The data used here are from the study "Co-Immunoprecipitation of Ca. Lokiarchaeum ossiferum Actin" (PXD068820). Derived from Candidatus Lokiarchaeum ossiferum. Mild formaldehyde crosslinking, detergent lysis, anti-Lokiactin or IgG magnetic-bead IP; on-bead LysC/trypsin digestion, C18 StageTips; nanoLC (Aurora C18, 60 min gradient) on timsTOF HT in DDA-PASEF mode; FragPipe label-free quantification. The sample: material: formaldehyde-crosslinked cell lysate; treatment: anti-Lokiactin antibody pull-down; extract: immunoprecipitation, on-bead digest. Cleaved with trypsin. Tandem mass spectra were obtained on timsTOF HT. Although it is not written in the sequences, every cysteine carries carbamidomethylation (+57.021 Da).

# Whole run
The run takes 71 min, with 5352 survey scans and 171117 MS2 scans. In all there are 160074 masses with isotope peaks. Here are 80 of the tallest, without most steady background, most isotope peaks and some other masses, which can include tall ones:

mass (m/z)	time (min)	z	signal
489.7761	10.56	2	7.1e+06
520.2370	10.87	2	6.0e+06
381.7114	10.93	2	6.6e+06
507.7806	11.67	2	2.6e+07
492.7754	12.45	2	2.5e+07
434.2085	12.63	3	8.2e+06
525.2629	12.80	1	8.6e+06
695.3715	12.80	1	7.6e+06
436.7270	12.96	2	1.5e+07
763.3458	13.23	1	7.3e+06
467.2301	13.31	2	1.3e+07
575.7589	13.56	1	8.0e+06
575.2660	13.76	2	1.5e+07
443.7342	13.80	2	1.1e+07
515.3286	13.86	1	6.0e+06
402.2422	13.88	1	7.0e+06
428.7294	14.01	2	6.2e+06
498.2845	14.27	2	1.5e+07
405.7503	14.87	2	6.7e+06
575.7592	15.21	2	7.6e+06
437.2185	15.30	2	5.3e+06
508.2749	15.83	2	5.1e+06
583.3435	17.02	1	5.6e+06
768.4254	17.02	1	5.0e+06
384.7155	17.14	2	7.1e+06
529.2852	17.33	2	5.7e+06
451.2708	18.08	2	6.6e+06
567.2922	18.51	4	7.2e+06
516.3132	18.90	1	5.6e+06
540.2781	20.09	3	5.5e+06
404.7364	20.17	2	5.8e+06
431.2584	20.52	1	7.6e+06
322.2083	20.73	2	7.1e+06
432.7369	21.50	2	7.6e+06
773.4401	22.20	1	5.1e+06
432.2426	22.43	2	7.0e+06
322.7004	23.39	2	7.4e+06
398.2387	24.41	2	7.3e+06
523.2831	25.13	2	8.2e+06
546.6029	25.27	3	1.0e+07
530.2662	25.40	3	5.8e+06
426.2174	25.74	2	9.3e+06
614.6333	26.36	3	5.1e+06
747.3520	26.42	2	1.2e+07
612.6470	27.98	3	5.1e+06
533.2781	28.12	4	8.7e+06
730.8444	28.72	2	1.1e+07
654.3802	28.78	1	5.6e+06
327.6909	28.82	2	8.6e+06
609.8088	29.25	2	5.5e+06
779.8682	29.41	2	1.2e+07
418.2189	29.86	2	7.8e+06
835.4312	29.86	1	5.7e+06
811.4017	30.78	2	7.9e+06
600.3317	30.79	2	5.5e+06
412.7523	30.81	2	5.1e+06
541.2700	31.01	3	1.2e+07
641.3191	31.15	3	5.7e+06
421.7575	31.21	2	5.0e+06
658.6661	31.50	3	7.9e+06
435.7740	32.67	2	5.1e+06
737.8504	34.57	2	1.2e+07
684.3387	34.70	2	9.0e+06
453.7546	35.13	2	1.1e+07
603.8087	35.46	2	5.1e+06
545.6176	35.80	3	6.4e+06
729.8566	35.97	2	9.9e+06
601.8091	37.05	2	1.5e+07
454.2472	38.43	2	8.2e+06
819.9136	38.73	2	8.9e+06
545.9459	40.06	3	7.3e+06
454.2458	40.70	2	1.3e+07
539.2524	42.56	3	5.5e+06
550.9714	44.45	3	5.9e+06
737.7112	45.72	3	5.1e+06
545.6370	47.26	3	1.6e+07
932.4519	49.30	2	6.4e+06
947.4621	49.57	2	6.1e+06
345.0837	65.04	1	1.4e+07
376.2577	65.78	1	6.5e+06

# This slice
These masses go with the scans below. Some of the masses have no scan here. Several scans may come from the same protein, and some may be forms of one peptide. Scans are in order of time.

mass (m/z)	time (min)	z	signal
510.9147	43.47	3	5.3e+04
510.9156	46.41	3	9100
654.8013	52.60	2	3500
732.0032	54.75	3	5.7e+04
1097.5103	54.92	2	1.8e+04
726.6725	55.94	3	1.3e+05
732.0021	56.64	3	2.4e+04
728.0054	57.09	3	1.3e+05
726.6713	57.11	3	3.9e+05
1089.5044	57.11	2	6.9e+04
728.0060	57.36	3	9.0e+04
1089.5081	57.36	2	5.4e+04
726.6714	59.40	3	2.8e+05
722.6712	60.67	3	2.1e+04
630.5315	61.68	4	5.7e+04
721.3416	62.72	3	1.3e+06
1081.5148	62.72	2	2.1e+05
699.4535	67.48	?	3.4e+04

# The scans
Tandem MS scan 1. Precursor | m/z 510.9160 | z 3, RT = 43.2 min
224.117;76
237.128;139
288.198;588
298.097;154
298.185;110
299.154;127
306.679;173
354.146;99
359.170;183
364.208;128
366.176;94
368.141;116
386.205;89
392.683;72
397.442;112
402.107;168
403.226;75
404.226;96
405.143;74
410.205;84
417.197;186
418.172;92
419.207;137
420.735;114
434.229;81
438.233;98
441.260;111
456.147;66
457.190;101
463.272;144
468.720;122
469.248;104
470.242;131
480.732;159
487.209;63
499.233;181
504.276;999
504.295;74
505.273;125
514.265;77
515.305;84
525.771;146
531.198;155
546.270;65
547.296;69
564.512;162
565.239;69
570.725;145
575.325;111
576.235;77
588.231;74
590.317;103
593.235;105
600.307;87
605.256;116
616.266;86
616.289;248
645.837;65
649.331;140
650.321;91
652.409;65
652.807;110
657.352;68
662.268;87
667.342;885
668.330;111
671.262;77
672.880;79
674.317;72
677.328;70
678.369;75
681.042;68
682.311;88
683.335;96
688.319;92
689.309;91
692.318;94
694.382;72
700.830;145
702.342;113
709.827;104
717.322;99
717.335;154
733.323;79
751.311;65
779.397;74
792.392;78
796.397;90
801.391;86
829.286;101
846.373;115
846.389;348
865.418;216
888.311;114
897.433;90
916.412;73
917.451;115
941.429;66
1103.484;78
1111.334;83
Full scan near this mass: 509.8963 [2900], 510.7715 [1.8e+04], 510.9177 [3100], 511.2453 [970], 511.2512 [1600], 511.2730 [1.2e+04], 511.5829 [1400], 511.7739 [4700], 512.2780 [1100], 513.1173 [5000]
Candidate: IW[+15.9949]HYTFYTDLR, tentative; or IWH[+15.9949]YTFYTDLR, doubtful
Localization is not certain.
What each peak is under the best match:
y(4)+: 504.28
y(5)+: 667.34
y(2)+: 288.20
b(6)-H2O+: 846.39
b(4)+: 616.29
b(5)++: 359.17
b(5)+: 717.34
y(10)-NH3++: 700.83
y(5)-H2O+: 649.33
y(5)-NH3+: 650.32
y(6)-H2O+: 796.40
y(7)-H2O+: 897.43
y(3)-NH3+: 386.21
y(3)+: 403.23

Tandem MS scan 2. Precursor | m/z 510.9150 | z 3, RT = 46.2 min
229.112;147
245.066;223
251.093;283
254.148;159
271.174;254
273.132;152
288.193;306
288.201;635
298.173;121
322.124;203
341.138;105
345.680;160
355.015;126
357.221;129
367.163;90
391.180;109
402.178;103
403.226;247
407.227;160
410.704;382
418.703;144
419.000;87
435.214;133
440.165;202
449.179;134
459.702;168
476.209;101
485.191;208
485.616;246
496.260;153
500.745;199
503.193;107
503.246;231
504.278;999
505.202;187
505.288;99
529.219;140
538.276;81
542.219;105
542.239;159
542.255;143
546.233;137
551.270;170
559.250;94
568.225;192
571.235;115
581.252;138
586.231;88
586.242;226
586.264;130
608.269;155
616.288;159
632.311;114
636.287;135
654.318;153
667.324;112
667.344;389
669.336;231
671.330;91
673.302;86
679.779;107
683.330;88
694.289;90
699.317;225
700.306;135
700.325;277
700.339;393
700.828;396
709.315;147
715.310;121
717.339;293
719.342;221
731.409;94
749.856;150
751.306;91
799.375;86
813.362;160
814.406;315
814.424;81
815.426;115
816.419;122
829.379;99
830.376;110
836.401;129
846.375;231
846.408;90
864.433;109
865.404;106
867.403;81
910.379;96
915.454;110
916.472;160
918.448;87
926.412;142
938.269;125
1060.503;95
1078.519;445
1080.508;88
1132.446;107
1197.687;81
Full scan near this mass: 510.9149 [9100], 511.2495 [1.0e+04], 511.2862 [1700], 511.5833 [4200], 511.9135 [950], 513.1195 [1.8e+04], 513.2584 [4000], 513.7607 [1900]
Candidate: IW[+15.9949]HYTFYTDLR, tentative; or IWH[+15.9949]YTFYTDLR, doubtful
Localization is not certain.
What each peak is under the best match:
y(4)+: 504.28
y(2)+: 288.20
y(8)+: 1078.52
y(10)-NH3++: 700.83
y(5)+: 667.34
y(6)+: 814.41
b(5)+: 717.34
y(10)-H2O++: 700.33
y(2)-NH3+: 271.17
y(3)+: 403.23
b(5)-H2O+: 699.32
b(4)+: 616.29
b(3)-H2O+: 435.21
y(7)+: 915.45
internal HYT: 402.18
y(8)-H2O+: 1060.50
b(6)-H2O+: 846.41

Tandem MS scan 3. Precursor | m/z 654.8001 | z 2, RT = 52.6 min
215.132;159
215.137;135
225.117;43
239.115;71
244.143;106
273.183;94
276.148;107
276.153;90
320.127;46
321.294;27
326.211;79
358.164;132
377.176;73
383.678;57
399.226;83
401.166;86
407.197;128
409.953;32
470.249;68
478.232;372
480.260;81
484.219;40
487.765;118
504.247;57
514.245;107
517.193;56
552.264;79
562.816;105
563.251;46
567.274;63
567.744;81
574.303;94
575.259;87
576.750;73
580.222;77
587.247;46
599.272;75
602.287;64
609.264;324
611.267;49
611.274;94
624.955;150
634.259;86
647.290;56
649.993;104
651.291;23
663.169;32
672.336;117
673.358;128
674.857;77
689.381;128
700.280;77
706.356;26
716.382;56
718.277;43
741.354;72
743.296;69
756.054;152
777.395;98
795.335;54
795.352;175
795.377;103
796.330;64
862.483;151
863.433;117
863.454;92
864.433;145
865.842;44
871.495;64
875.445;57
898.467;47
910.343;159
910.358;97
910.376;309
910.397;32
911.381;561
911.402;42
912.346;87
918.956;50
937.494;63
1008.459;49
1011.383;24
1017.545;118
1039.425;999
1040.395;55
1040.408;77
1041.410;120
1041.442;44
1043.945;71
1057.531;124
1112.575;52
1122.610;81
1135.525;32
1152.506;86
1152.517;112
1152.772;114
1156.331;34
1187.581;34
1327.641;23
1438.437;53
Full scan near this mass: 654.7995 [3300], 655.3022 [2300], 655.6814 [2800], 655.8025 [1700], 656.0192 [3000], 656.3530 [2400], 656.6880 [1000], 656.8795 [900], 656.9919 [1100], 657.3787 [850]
Candidate: GVIEDWMAMEK, confident
What each peak is:
y(8)+: 1039.43
y(4)+: 478.23
y(5)+: 609.26
y(7)+: 910.38
y(6)+: 795.35
y(3)+: 407.20
b(5)+: 514.25
y(2)+: 276.15
y(9)+: 1152.51
b(4)+: 399.23
y(9)-H2O++: 567.74
y(9)++: 576.75

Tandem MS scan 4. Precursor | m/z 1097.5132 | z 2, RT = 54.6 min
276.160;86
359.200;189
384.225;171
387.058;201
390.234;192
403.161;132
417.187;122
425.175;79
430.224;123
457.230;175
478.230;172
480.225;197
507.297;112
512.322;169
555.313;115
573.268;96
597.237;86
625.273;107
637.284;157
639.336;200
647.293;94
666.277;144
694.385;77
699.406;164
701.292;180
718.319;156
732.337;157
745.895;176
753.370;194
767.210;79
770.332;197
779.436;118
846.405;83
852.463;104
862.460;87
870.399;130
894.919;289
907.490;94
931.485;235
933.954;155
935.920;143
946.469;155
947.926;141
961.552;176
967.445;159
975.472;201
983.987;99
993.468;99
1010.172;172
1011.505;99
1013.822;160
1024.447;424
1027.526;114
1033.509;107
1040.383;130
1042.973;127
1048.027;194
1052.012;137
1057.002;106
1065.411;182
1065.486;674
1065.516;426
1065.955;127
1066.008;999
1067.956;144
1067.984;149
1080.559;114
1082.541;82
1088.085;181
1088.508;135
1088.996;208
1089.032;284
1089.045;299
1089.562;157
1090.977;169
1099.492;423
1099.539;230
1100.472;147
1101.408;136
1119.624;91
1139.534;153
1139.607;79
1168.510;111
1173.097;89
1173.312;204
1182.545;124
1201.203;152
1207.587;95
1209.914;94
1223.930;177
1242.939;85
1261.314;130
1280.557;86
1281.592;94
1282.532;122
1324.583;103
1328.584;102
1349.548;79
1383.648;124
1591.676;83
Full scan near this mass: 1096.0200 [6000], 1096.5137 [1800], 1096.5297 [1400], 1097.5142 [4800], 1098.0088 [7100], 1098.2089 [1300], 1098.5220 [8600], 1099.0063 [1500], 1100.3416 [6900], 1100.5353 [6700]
Candidate: LM[+15.9949]FPVEHGVIEDWM[+15.9949]AMEK, leaning; or LM[+15.9949]FPVEHGVIEDWMAM[+15.9949]EK, doubtful
Localization is not certain.
What each peak is under the best match:
b(17)++: 1024.45
p-NH3++: 1089.00
y(4)+: 478.23
y(16)++: 967.45
p-H2O++: 1088.51
b(12)+: 1383.65
y(9)+: 1168.51
y(5)+: 625.27
y(11)+: 1324.58
y(2)+: 276.16
b(10)+: 1139.61

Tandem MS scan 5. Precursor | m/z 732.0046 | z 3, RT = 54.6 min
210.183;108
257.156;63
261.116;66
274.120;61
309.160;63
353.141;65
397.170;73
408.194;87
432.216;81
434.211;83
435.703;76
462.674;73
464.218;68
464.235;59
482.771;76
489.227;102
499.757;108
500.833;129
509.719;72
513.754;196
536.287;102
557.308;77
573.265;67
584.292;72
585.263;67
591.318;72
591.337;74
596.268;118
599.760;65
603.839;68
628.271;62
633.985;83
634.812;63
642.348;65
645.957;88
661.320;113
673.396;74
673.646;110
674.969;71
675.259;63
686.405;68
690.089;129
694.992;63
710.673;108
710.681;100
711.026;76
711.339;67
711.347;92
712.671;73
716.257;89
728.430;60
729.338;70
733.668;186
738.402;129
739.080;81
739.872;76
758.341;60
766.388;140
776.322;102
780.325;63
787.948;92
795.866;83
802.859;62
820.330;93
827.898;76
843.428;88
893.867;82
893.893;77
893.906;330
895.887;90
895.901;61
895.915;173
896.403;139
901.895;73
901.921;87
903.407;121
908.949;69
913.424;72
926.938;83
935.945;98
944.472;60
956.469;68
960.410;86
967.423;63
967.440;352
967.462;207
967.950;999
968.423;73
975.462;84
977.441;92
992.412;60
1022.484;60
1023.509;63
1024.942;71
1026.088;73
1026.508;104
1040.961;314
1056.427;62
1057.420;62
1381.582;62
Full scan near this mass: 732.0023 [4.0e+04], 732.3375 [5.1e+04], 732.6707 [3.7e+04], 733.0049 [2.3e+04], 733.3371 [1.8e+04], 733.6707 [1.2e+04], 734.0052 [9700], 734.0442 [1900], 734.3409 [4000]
Candidate: LM[+15.9949]FPVEHGVIEDWM[+15.9949]AMEK, tentative; or LM[+15.9949]FPVEHGVIEDWMAM[+15.9949]EK, tentative
Localization is not certain.
What each peak is under the best match:
y(16)++: 967.44
y(15)++: 893.91
y(17)++: 1040.96
b(9)++: 513.75
p-CH4SO+++: 710.67
b(9)+: 1026.51
b(3)+: 408.19
y(6)-H2O++: 397.17
b(8)++: 464.22
b(11)++: 634.81

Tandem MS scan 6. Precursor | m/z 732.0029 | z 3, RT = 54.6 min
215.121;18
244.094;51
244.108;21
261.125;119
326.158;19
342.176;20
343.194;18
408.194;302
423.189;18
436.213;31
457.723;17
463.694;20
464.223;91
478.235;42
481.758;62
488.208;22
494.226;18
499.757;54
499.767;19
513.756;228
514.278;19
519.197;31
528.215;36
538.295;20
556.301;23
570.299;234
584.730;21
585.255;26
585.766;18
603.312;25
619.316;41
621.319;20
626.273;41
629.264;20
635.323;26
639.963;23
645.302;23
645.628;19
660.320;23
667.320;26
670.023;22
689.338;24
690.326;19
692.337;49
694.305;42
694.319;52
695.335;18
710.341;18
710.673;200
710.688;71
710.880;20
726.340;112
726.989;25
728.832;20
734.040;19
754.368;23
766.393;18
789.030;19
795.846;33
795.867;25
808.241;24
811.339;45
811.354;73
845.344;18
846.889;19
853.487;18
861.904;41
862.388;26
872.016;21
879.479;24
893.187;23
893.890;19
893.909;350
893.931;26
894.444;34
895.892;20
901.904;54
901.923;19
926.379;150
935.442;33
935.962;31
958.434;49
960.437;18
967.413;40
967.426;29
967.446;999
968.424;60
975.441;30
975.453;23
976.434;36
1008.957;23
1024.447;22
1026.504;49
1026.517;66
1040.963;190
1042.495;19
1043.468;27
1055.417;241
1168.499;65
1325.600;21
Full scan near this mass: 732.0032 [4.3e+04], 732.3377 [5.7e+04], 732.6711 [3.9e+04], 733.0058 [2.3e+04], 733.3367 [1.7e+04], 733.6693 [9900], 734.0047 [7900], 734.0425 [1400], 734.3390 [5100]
Candidate: LM[+15.9949]FPVEHGVIEDWMAM[+15.9949]EK, leaning; or LM[+15.9949]FPVEHGVIEDWM[+15.9949]AMEK, doubtful
Localization is not certain.
What each peak is under the best match:
y(16)++: 967.45
y(15)++: 893.91
b(3)+: 408.19
y(8)+: 1055.42
b(10)++: 570.30
b(9)++: 513.76
p-CH4SO+++: 710.67
y(17)++: 1040.96
y(7)+: 926.38
b(2)+: 261.13
p-NH3+++: 726.34
b(8)++: 464.22
y(6)+: 811.35
y(9)+: 1168.50
y(16)-H2O++: 958.43
b(9)+: 1026.50
b(12)++: 692.34
internal PVEHGV: 619.32
y(8)++: 528.22
y(13)++: 795.85
y(16)-CH4SO++: 935.44
y(17)-CH4SO++: 1008.96
y(16)+++: 645.30
b(17)++: 1024.45
y(7)++: 463.69
y(3)+: 423.19
y(4)+: 494.23

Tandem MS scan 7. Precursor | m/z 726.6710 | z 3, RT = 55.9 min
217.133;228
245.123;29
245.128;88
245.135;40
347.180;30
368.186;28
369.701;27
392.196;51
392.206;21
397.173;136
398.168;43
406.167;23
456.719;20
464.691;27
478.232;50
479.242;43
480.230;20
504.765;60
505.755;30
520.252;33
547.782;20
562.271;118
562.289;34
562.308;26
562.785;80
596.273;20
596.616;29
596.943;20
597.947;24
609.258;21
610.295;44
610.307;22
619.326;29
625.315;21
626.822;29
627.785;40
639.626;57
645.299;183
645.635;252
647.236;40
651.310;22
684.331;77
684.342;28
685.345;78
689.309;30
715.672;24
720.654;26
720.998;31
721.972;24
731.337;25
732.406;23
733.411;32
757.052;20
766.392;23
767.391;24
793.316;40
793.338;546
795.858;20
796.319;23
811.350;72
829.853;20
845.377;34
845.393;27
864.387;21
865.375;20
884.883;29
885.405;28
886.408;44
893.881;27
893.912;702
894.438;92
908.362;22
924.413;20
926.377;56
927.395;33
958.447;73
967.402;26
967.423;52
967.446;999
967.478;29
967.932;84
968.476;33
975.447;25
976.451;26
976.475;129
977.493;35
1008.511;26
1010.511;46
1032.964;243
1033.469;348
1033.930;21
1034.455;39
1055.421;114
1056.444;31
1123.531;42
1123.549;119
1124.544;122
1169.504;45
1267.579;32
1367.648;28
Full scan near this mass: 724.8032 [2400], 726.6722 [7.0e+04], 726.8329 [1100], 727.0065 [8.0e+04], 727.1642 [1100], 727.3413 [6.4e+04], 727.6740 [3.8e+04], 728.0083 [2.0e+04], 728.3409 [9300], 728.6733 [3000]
Candidate: LMFPVEHGVIEDWM[+15.9949]AMEK, fairly confident
What each peak is:
y(16)++: 967.45
y(15)++: 893.91
y(6)-H2O+: 793.34
y(17)++ iso1: 1033.47
y(16)+++ iso1: 645.64
y(17)++: 1032.96
a(2)+: 217.13
y(16)+++: 645.30
y(6)-H2O++: 397.17
y(8)+: 1055.42
internal FP: 245.13
y(16)-H2O++: 958.45
y(6)+: 811.35
y(7)+: 926.38
b(3)+: 392.20
y(4)+: 478.23
b(9)+: 1010.51
b(15)++: 886.41
b(2)+: 245.14
y(14)++: 845.38
internal PVEHG: 520.25
y(10)+: 1267.58
p-NH3+++: 721.00
b(9)++: 505.76
b(11)++: 626.82
b(12)+: 1367.65
b(12)++: 684.34
y(15)-NH3++: 885.41
b(10)++: 562.31
y(12)++: 731.34
y(7)-H2O+: 908.36
y(15)+++: 596.27
y(13)++: 795.86

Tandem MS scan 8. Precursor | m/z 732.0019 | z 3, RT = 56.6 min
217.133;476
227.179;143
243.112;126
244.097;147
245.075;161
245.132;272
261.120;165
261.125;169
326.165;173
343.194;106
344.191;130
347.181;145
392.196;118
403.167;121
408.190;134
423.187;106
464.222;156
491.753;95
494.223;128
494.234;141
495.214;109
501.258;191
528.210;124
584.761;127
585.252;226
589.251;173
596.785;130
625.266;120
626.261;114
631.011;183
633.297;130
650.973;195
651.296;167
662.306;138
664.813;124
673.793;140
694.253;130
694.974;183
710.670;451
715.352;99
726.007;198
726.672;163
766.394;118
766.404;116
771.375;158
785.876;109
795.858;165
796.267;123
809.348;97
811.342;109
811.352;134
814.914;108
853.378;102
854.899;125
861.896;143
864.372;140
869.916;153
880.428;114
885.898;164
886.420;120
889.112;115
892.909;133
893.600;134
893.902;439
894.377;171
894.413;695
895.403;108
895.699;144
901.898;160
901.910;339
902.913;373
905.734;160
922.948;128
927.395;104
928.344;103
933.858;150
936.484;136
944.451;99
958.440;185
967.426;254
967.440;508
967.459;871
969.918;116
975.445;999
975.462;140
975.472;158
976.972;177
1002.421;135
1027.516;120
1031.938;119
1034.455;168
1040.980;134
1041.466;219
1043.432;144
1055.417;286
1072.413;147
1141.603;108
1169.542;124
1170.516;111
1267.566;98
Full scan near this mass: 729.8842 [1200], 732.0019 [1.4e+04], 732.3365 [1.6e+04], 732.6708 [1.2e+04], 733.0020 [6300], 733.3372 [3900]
Relative to scan 7, the neutral mass is about 15.99 Da heavier. Recurring here: that scan's b(15)++, y(6)+, y(8)+, y(10)+, y(13)++, y(15)++ and y(16)++. Moved by the same mass, divided by the ion's charge: scan 7's b(2)+ to 261.13, b(3)+ to 408.19, y(4)+ to 494.22, y(17)++ to 1040.98.
Candidate: LM[+15.9949]FPVEHGVIEDWMAM[+15.9949]EK, confident
What each peak is:
y(16)++: 967.44
p-CH4SO+++: 710.67
y(15)++: 893.90
y(8)+: 1055.42
p-H2O+++: 726.01
y(16)-H2O++: 958.44
b(2)+: 261.13
y(13)++: 795.86
b(8)++: 464.22
b(3)+: 408.19
y(6)+: 811.35
y(17)++: 1040.98
y(4)+: 494.22
y(9)++: 584.76
b(2)-H2O+: 243.11
y(8)++: 528.21
y(5)+: 625.27
b(15)++: 886.42
y(17)-H2O++: 1031.94
y(3)+: 423.19
b(6)-H2O+: 715.35
y(10)+: 1267.57

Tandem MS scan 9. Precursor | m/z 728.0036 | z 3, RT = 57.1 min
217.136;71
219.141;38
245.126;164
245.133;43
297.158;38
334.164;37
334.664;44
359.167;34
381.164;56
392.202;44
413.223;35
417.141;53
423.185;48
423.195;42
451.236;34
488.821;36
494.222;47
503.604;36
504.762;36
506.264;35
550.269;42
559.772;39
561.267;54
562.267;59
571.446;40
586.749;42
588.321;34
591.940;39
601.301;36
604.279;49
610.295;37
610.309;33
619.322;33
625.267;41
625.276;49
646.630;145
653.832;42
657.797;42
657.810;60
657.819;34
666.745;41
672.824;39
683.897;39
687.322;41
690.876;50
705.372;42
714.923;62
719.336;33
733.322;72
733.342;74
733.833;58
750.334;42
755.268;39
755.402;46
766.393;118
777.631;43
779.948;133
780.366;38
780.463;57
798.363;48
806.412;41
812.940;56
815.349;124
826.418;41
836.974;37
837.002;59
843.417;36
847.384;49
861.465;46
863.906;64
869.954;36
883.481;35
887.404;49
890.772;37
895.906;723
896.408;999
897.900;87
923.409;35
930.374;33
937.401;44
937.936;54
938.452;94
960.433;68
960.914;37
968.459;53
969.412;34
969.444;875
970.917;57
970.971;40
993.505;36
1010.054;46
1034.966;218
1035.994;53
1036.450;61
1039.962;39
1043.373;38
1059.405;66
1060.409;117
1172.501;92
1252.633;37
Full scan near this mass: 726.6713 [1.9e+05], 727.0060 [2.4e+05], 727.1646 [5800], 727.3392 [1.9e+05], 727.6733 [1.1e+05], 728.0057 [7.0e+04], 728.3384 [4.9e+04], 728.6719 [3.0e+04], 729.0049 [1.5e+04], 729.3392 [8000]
Against scan 7, the neutral mass is about 4.00 Da heavier. Shared peaks include scan 7's b(2)+ and b(3)+. Shifted by that mass, divided by the ion's charge: scan 7's y(6)+ to 815.35, y(7)+ to 930.37, y(8)+ to 1059.41, y(12)++ to 733.32, y(14)++ to 847.38.
Candidate: LMFPVEHGVIEDW[+3.9949]MAM[+15.9949]EK, fairly confident
What each peak is:
y(15)++ iso1: 896.41
y(16)++: 969.44
y(15)++: 895.91
y(17)++: 1034.97
y(16)+++: 646.63
y(6)+: 815.35
y(9)+: 1172.50
y(12)++: 733.32
a(2)+: 217.14
y(16)-H2O++: 960.43
y(8)+: 1059.41
y(15)-CH4SO++: 863.91
y(5)-CH4SO+: 561.27
y(14)++: 847.38
y(15)-NH3++: 887.40
y(4)+: 494.22
b(3)+: 392.20
b(2)+: 245.13
y(3)+: 423.20
y(9)++: 586.75
y(5)+: 625.27
b(11)+: 1252.63
y(16)-NH3++: 960.91
b(5)+: 588.32
y(7)+: 930.37
internal PVEHGV: 619.32

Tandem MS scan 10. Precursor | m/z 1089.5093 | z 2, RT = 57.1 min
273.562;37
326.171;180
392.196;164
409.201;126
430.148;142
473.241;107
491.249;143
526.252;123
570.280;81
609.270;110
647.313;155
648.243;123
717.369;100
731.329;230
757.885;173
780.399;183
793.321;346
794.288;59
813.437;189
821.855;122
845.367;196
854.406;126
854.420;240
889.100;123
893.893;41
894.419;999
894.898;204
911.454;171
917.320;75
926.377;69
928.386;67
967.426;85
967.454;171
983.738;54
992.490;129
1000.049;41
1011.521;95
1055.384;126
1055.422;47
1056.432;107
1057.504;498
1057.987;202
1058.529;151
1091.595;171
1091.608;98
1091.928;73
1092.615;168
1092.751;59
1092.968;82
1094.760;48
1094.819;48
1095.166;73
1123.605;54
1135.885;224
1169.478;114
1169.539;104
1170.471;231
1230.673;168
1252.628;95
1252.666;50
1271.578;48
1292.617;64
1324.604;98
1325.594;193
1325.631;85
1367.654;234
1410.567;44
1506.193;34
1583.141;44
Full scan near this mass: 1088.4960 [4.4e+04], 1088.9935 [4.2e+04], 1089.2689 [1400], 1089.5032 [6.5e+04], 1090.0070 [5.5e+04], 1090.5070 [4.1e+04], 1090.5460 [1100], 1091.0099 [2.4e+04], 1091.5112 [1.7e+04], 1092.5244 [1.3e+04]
The same neutral mass as scan 7, at another charge. A modification may sit on another residue here, which would move the fragments between the two sites. Shared peaks include scan 7's b(3)+, b(12)+, y(7)+, y(8)+, y(12)++, y(15)++ and y(16)++.
Candidate: LMFPVEHGVIEDWMAM[+15.9949]EK, tentative; or LMFPVEHGVIEDWM[+15.9949]AMEK, doubtful
Localization is not certain.
What each peak is under the best match:
p-CH4SO++: 1057.50
b(7)+: 854.42
b(12)+: 1367.65
y(12)++: 731.33
b(8)+: 911.45
y(16)++: 967.45
b(3)+: 392.20
b(9)-H2O+: 992.49
b(6)+: 717.37
y(11)+: 1324.60
b(11)+: 1252.63
y(7)+: 926.38
b(10)+: 1123.61
y(8)+: 1055.42
y(15)++: 893.89

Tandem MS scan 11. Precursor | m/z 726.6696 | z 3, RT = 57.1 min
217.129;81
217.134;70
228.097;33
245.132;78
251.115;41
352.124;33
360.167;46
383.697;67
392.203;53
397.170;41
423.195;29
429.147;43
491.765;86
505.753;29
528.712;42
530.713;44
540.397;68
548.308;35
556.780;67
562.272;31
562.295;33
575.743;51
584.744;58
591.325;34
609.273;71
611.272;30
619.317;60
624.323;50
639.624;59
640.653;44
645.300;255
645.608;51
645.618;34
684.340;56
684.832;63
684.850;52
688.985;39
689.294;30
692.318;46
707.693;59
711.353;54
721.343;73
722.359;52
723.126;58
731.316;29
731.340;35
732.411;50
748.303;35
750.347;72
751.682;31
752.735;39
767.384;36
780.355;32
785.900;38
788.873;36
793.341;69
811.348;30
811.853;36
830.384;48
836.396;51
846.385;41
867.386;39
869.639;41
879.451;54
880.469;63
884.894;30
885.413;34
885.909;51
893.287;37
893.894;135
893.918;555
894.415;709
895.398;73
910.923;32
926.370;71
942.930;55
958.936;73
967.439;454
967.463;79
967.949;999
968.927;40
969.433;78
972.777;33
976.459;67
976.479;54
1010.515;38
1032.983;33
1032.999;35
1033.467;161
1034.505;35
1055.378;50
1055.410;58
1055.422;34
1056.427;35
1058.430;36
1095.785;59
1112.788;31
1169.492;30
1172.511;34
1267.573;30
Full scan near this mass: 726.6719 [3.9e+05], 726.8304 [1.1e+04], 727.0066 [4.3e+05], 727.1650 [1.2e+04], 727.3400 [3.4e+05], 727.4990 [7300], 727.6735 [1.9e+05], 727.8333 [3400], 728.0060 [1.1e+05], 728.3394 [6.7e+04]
Same precursor as scan 7. A modification may sit on another residue here, which would move the fragments between the two sites. The peaks in common include that scan's y(7)+, y(8)+, y(10)+, y(12)++, y(15)++, y(16)++, y(16)+++ and y(17)++.
Candidate: LMFPVEHGVIEDWMAM[+15.9949]EK, leaning; or LMFPVEHGVIEDWM[+15.9949]AMEK, doubtful
Localization is not certain.
What each peak is under the best match:
y(16)++ iso1: 967.95
y(15)++ iso1: 894.42
y(15)++: 893.92
y(16)++: 967.44
y(16)+++: 645.30
b(2)+: 245.13
y(16)-NH3++: 958.94
y(7)+: 926.37
a(2)+: 217.13
y(6)-H2O+: 793.34
internal PVEHGV: 619.32
y(9)++: 584.74
b(12)++: 684.34
b(16)-H2O++: 942.93
b(3)+: 392.20
b(7)-H2O+: 836.40
y(15)-NH3++ iso1: 885.91
y(9)-H2O++: 575.74
y(6)-H2O++: 397.17
y(17)+++: 688.99
b(9)+: 1010.52
y(12)++: 731.34
y(8)+ iso1: 1056.43
y(15)-NH3++: 885.41
y(8)+: 1055.42
b(10)++: 562.30
y(17)++: 1032.98
y(10)+: 1267.57
y(6)+: 811.35
y(15)-H2O++: 884.89
y(3)+: 423.20
b(9)++: 505.75

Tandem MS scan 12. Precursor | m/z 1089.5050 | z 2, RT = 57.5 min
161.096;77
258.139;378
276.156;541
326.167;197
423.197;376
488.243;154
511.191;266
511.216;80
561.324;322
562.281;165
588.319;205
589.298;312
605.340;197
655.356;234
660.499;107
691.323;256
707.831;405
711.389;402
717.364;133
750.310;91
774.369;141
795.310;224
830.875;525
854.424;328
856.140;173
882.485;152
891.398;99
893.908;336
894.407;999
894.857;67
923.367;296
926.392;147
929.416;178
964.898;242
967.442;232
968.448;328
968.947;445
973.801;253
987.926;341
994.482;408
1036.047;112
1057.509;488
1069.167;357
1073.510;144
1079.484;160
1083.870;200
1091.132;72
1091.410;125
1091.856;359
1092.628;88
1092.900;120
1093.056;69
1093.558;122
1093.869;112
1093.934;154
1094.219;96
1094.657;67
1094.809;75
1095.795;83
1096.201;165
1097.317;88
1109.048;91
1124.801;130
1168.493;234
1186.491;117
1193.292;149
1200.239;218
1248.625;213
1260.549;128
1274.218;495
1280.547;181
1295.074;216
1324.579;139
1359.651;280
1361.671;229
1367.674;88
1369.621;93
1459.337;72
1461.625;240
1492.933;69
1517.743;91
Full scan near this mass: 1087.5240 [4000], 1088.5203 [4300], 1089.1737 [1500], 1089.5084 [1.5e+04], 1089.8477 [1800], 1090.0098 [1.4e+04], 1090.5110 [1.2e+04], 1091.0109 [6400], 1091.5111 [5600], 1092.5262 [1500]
The same neutral mass as scan 7, at another charge, but 2 min later. A modification may sit on another residue here, which would move the fragments between the two sites. Shared peaks include scan 7's b(12)+, y(7)+, y(15)++ and y(16)++.
Candidate: LMFPVEHGVIEDWMAM[+15.9949]EK, leaning; or LMFPVEHGVIEDWM[+15.9949]AMEK, doubtful
Localization is not certain.
What each peak is under the best match:
y(2)+: 276.16
p-CH4SO++: 1057.51
y(3)+: 423.20
y(15)++: 893.91
b(7)+: 854.42
y(12)+: 1461.63
y(9)+: 1168.49
y(16)++: 967.44
b(5)+: 588.32
y(7)+: 926.39
y(11)+: 1324.58
b(6)+: 717.36
b(12)+: 1367.67

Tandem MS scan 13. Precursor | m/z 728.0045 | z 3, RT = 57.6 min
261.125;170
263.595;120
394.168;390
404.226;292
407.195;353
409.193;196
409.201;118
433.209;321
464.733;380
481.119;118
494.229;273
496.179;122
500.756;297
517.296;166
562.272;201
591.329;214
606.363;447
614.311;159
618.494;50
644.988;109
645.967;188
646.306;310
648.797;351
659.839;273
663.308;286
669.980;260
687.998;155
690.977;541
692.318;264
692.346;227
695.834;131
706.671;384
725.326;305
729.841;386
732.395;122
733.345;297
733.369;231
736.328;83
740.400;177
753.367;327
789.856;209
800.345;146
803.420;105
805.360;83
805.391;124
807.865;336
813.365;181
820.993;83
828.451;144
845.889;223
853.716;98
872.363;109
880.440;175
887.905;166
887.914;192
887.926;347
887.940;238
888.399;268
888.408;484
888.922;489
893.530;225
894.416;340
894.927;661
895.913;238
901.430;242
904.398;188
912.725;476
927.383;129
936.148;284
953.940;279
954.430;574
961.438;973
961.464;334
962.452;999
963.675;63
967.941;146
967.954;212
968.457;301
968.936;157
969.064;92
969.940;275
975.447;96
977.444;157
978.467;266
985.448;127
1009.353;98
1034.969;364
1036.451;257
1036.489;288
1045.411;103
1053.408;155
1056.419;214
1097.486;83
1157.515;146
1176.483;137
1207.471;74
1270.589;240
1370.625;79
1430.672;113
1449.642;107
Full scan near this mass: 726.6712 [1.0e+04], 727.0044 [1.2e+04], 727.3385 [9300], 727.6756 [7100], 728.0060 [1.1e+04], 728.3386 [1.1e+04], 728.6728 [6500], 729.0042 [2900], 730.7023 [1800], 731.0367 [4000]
Candidate: no confident match

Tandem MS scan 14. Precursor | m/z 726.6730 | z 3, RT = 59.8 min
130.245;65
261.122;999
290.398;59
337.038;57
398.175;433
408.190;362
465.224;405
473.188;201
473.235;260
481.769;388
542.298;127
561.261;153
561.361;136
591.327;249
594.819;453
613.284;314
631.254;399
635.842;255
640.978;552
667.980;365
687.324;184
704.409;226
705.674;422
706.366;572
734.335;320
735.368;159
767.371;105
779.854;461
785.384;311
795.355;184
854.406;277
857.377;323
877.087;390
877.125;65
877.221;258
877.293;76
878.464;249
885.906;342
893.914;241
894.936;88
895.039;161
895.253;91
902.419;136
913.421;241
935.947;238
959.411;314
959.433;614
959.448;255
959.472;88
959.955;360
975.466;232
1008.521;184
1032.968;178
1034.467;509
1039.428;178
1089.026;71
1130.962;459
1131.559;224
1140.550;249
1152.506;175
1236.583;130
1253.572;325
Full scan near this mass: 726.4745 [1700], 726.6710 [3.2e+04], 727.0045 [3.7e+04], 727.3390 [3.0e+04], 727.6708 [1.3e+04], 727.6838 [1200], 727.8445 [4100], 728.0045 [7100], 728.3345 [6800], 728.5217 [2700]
Compared with scan 8, the neutral mass is about 15.99 Da lighter. Recurring here: scan 8's b(2)+ and b(3)+. Shifted by that mass, divided by the ion's charge: that scan's y(6)+ to 795.36, y(8)+ to 1039.43, y(15)++ to 885.91, y(16)++ to 959.45, y(17)++ to 1032.97.
Candidate: LM[+15.9949]FPVEHGVIEDWMAMEK, fairly confident
What each peak is:
b(2)+: 261.12
y(6)++: 398.18
b(3)+: 408.19
y(16)++ iso1: 959.96
y(15)++: 885.91
b(13)++: 785.38
y(16)++: 959.45
y(6)+: 795.36
y(17)++: 1032.97
y(8)+: 1039.43
y(9)+: 1152.51

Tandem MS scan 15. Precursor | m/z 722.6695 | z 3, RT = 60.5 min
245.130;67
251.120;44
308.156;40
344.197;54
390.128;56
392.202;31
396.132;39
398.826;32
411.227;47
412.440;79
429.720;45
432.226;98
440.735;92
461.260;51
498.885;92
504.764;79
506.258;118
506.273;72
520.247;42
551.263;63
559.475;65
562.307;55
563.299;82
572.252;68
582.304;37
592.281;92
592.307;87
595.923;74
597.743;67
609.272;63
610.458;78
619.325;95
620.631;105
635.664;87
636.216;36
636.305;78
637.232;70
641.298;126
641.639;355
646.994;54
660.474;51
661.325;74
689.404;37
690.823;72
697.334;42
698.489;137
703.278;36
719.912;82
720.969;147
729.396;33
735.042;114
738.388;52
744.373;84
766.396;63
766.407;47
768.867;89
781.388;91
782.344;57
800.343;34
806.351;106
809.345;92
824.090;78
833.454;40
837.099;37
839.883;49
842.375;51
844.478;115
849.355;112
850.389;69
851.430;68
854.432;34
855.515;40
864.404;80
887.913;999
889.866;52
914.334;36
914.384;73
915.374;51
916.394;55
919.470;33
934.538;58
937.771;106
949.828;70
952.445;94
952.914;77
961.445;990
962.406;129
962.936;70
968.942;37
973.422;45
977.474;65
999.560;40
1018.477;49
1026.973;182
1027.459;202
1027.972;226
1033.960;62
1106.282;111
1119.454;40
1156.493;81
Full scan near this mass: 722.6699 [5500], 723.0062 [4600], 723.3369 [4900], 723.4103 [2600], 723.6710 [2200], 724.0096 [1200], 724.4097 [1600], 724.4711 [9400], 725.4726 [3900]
Candidate: LMFPVEHGVIEDW[+3.9949]MAMEK, doubtful
What each peak is:
y(15)++: 887.91
y(16)++: 961.45
y(17)++: 1026.97
y(16)+++: 641.30
internal PVEHGV: 619.33
y(16)-H2O++: 952.45
y(15)+++: 592.28
y(9)+: 1156.49
y(16)-NH3++: 952.91
y(7)+: 914.38
b(2)+: 245.13
y(5)+: 609.27
b(10)++: 562.31
internal FPV: 344.20
b(7)+: 854.43
b(3)+: 392.20

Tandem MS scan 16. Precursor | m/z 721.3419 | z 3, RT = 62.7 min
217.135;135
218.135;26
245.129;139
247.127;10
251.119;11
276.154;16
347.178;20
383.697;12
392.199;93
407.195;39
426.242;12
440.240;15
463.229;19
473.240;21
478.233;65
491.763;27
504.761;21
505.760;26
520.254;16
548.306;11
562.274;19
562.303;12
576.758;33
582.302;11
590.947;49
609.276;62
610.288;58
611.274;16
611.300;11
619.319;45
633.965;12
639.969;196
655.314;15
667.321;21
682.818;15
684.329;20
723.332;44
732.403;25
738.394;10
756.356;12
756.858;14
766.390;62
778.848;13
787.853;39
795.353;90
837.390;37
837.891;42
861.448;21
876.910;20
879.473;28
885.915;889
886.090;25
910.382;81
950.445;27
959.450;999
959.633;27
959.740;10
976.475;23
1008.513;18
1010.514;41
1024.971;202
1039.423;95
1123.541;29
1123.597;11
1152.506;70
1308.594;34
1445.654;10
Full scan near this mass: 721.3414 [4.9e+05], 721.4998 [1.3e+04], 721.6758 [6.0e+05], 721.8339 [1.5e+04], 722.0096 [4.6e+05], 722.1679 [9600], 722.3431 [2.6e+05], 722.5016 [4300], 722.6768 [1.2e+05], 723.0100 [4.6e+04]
Relative to scan 7, this peptide measures about 15.99 Da lighter. The peaks in common include scan 7's b(2)+, b(3)+, b(9)+, b(9)++, b(10)++, b(12)++ and y(4)+. Shifted by that mass, divided by the ion's charge: scan 7's y(6)+ to 795.35, y(7)+ to 910.38, y(8)+ to 1039.42, y(12)++ to 723.33, y(13)++ to 787.85.
Candidate: LMFPVEHGVIEDWMAMEK, confident
What each peak is:
y(16)++: 959.45
y(15)++: 885.92
y(17)++: 1024.97
y(16)+++: 639.97
b(2)+: 245.13
a(2)+: 217.14
y(8)+: 1039.42
b(3)+: 392.20
y(6)+: 795.35
y(7)+: 910.38
y(9)+: 1152.51
y(4)+: 478.23
y(5)+: 609.28
y(15)+++: 590.95
internal PVEHGV: 619.32
y(12)++: 723.33
y(14)++ iso1: 837.89
b(9)+: 1010.51
y(3)+: 407.20
y(13)++: 787.85
y(14)++: 837.39
y(11)+: 1308.59
y(9)++: 576.76
y(16)-H2O++: 950.45
b(9)++: 505.76
internal FPVE: 473.24
y(15)-H2O++: 876.91
b(12)++: 684.33
internal PVEH: 463.23
internal PVEHG: 520.25
y(2)+: 276.15
y(13)-H2O++: 778.85
b(10)++: 562.30
b(10)+: 1123.60
y(12)+: 1445.65

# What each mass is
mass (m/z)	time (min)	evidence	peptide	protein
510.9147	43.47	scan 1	IW[+15.9949]HYTFYTDLR (uncertain)	Actin, cytoplasmic 2 (A0ABY6HUK8), if the peptide is right
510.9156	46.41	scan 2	IW[+15.9949]HYTFYTDLR (uncertain)	Actin, cytoplasmic 2 (A0ABY6HUK8), if the peptide is right
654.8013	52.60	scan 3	GVIEDWMAMEK	Actin, cytoplasmic 2 (A0ABY6HUK8)
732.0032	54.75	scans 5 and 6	LM[+15.9949]FPVEHGVIEDWMAM[+15.9949]EK (site uncertain)	Actin, cytoplasmic 2 (A0ABY6HUK8)
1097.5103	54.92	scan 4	LM[+15.9949]FPVEHGVIEDWM[+15.9949]AMEK (site uncertain)	Actin, cytoplasmic 2 (A0ABY6HUK8)
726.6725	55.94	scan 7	LMFPVEHGVIEDWM[+15.9949]AMEK	Actin, cytoplasmic 2 (A0ABY6HUK8)
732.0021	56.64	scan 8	LM[+15.9949]FPVEHGVIEDWMAM[+15.9949]EK	Actin, cytoplasmic 2 (A0ABY6HUK8)
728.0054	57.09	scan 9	LMFPVEHGVIEDW[+3.9949]MAM[+15.9949]EK	Actin, cytoplasmic 2 (A0ABY6HUK8)
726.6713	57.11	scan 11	LMFPVEHGVIEDWMAM[+15.9949]EK (site uncertain)	Actin, cytoplasmic 2 (A0ABY6HUK8)
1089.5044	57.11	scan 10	LMFPVEHGVIEDWMAM[+15.9949]EK (site uncertain)	Actin, cytoplasmic 2 (A0ABY6HUK8)
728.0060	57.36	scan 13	unknown	-
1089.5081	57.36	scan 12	LMFPVEHGVIEDWMAM[+15.9949]EK (site uncertain)	Actin, cytoplasmic 2 (A0ABY6HUK8)
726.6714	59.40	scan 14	LM[+15.9949]FPVEHGVIEDWMAMEK	Actin, cytoplasmic 2 (A0ABY6HUK8)
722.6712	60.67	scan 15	LMFPVEHGVIEDW[+3.9949]MAMEK (only a guess)	Actin, cytoplasmic 2 (A0ABY6HUK8), if the peptide is right
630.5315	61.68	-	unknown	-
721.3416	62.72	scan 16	LMFPVEHGVIEDWMAMEK	Actin, cytoplasmic 2 (A0ABY6HUK8)
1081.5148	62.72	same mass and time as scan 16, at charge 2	LMFPVEHGVIEDWMAMEK	Actin, cytoplasmic 2 (A0ABY6HUK8)
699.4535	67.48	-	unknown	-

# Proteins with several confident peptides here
- Scans 3, 4, 5, 6, 7, 8, 9, 10, 11, 12, 14 and 16: 2 peptides of Actin, cytoplasmic 2 (NEF87_003313, A0ABY6HUK8). These scans cover residues 70-87 of its 377 residues. Scans 1, 2 and 15 may belong here too.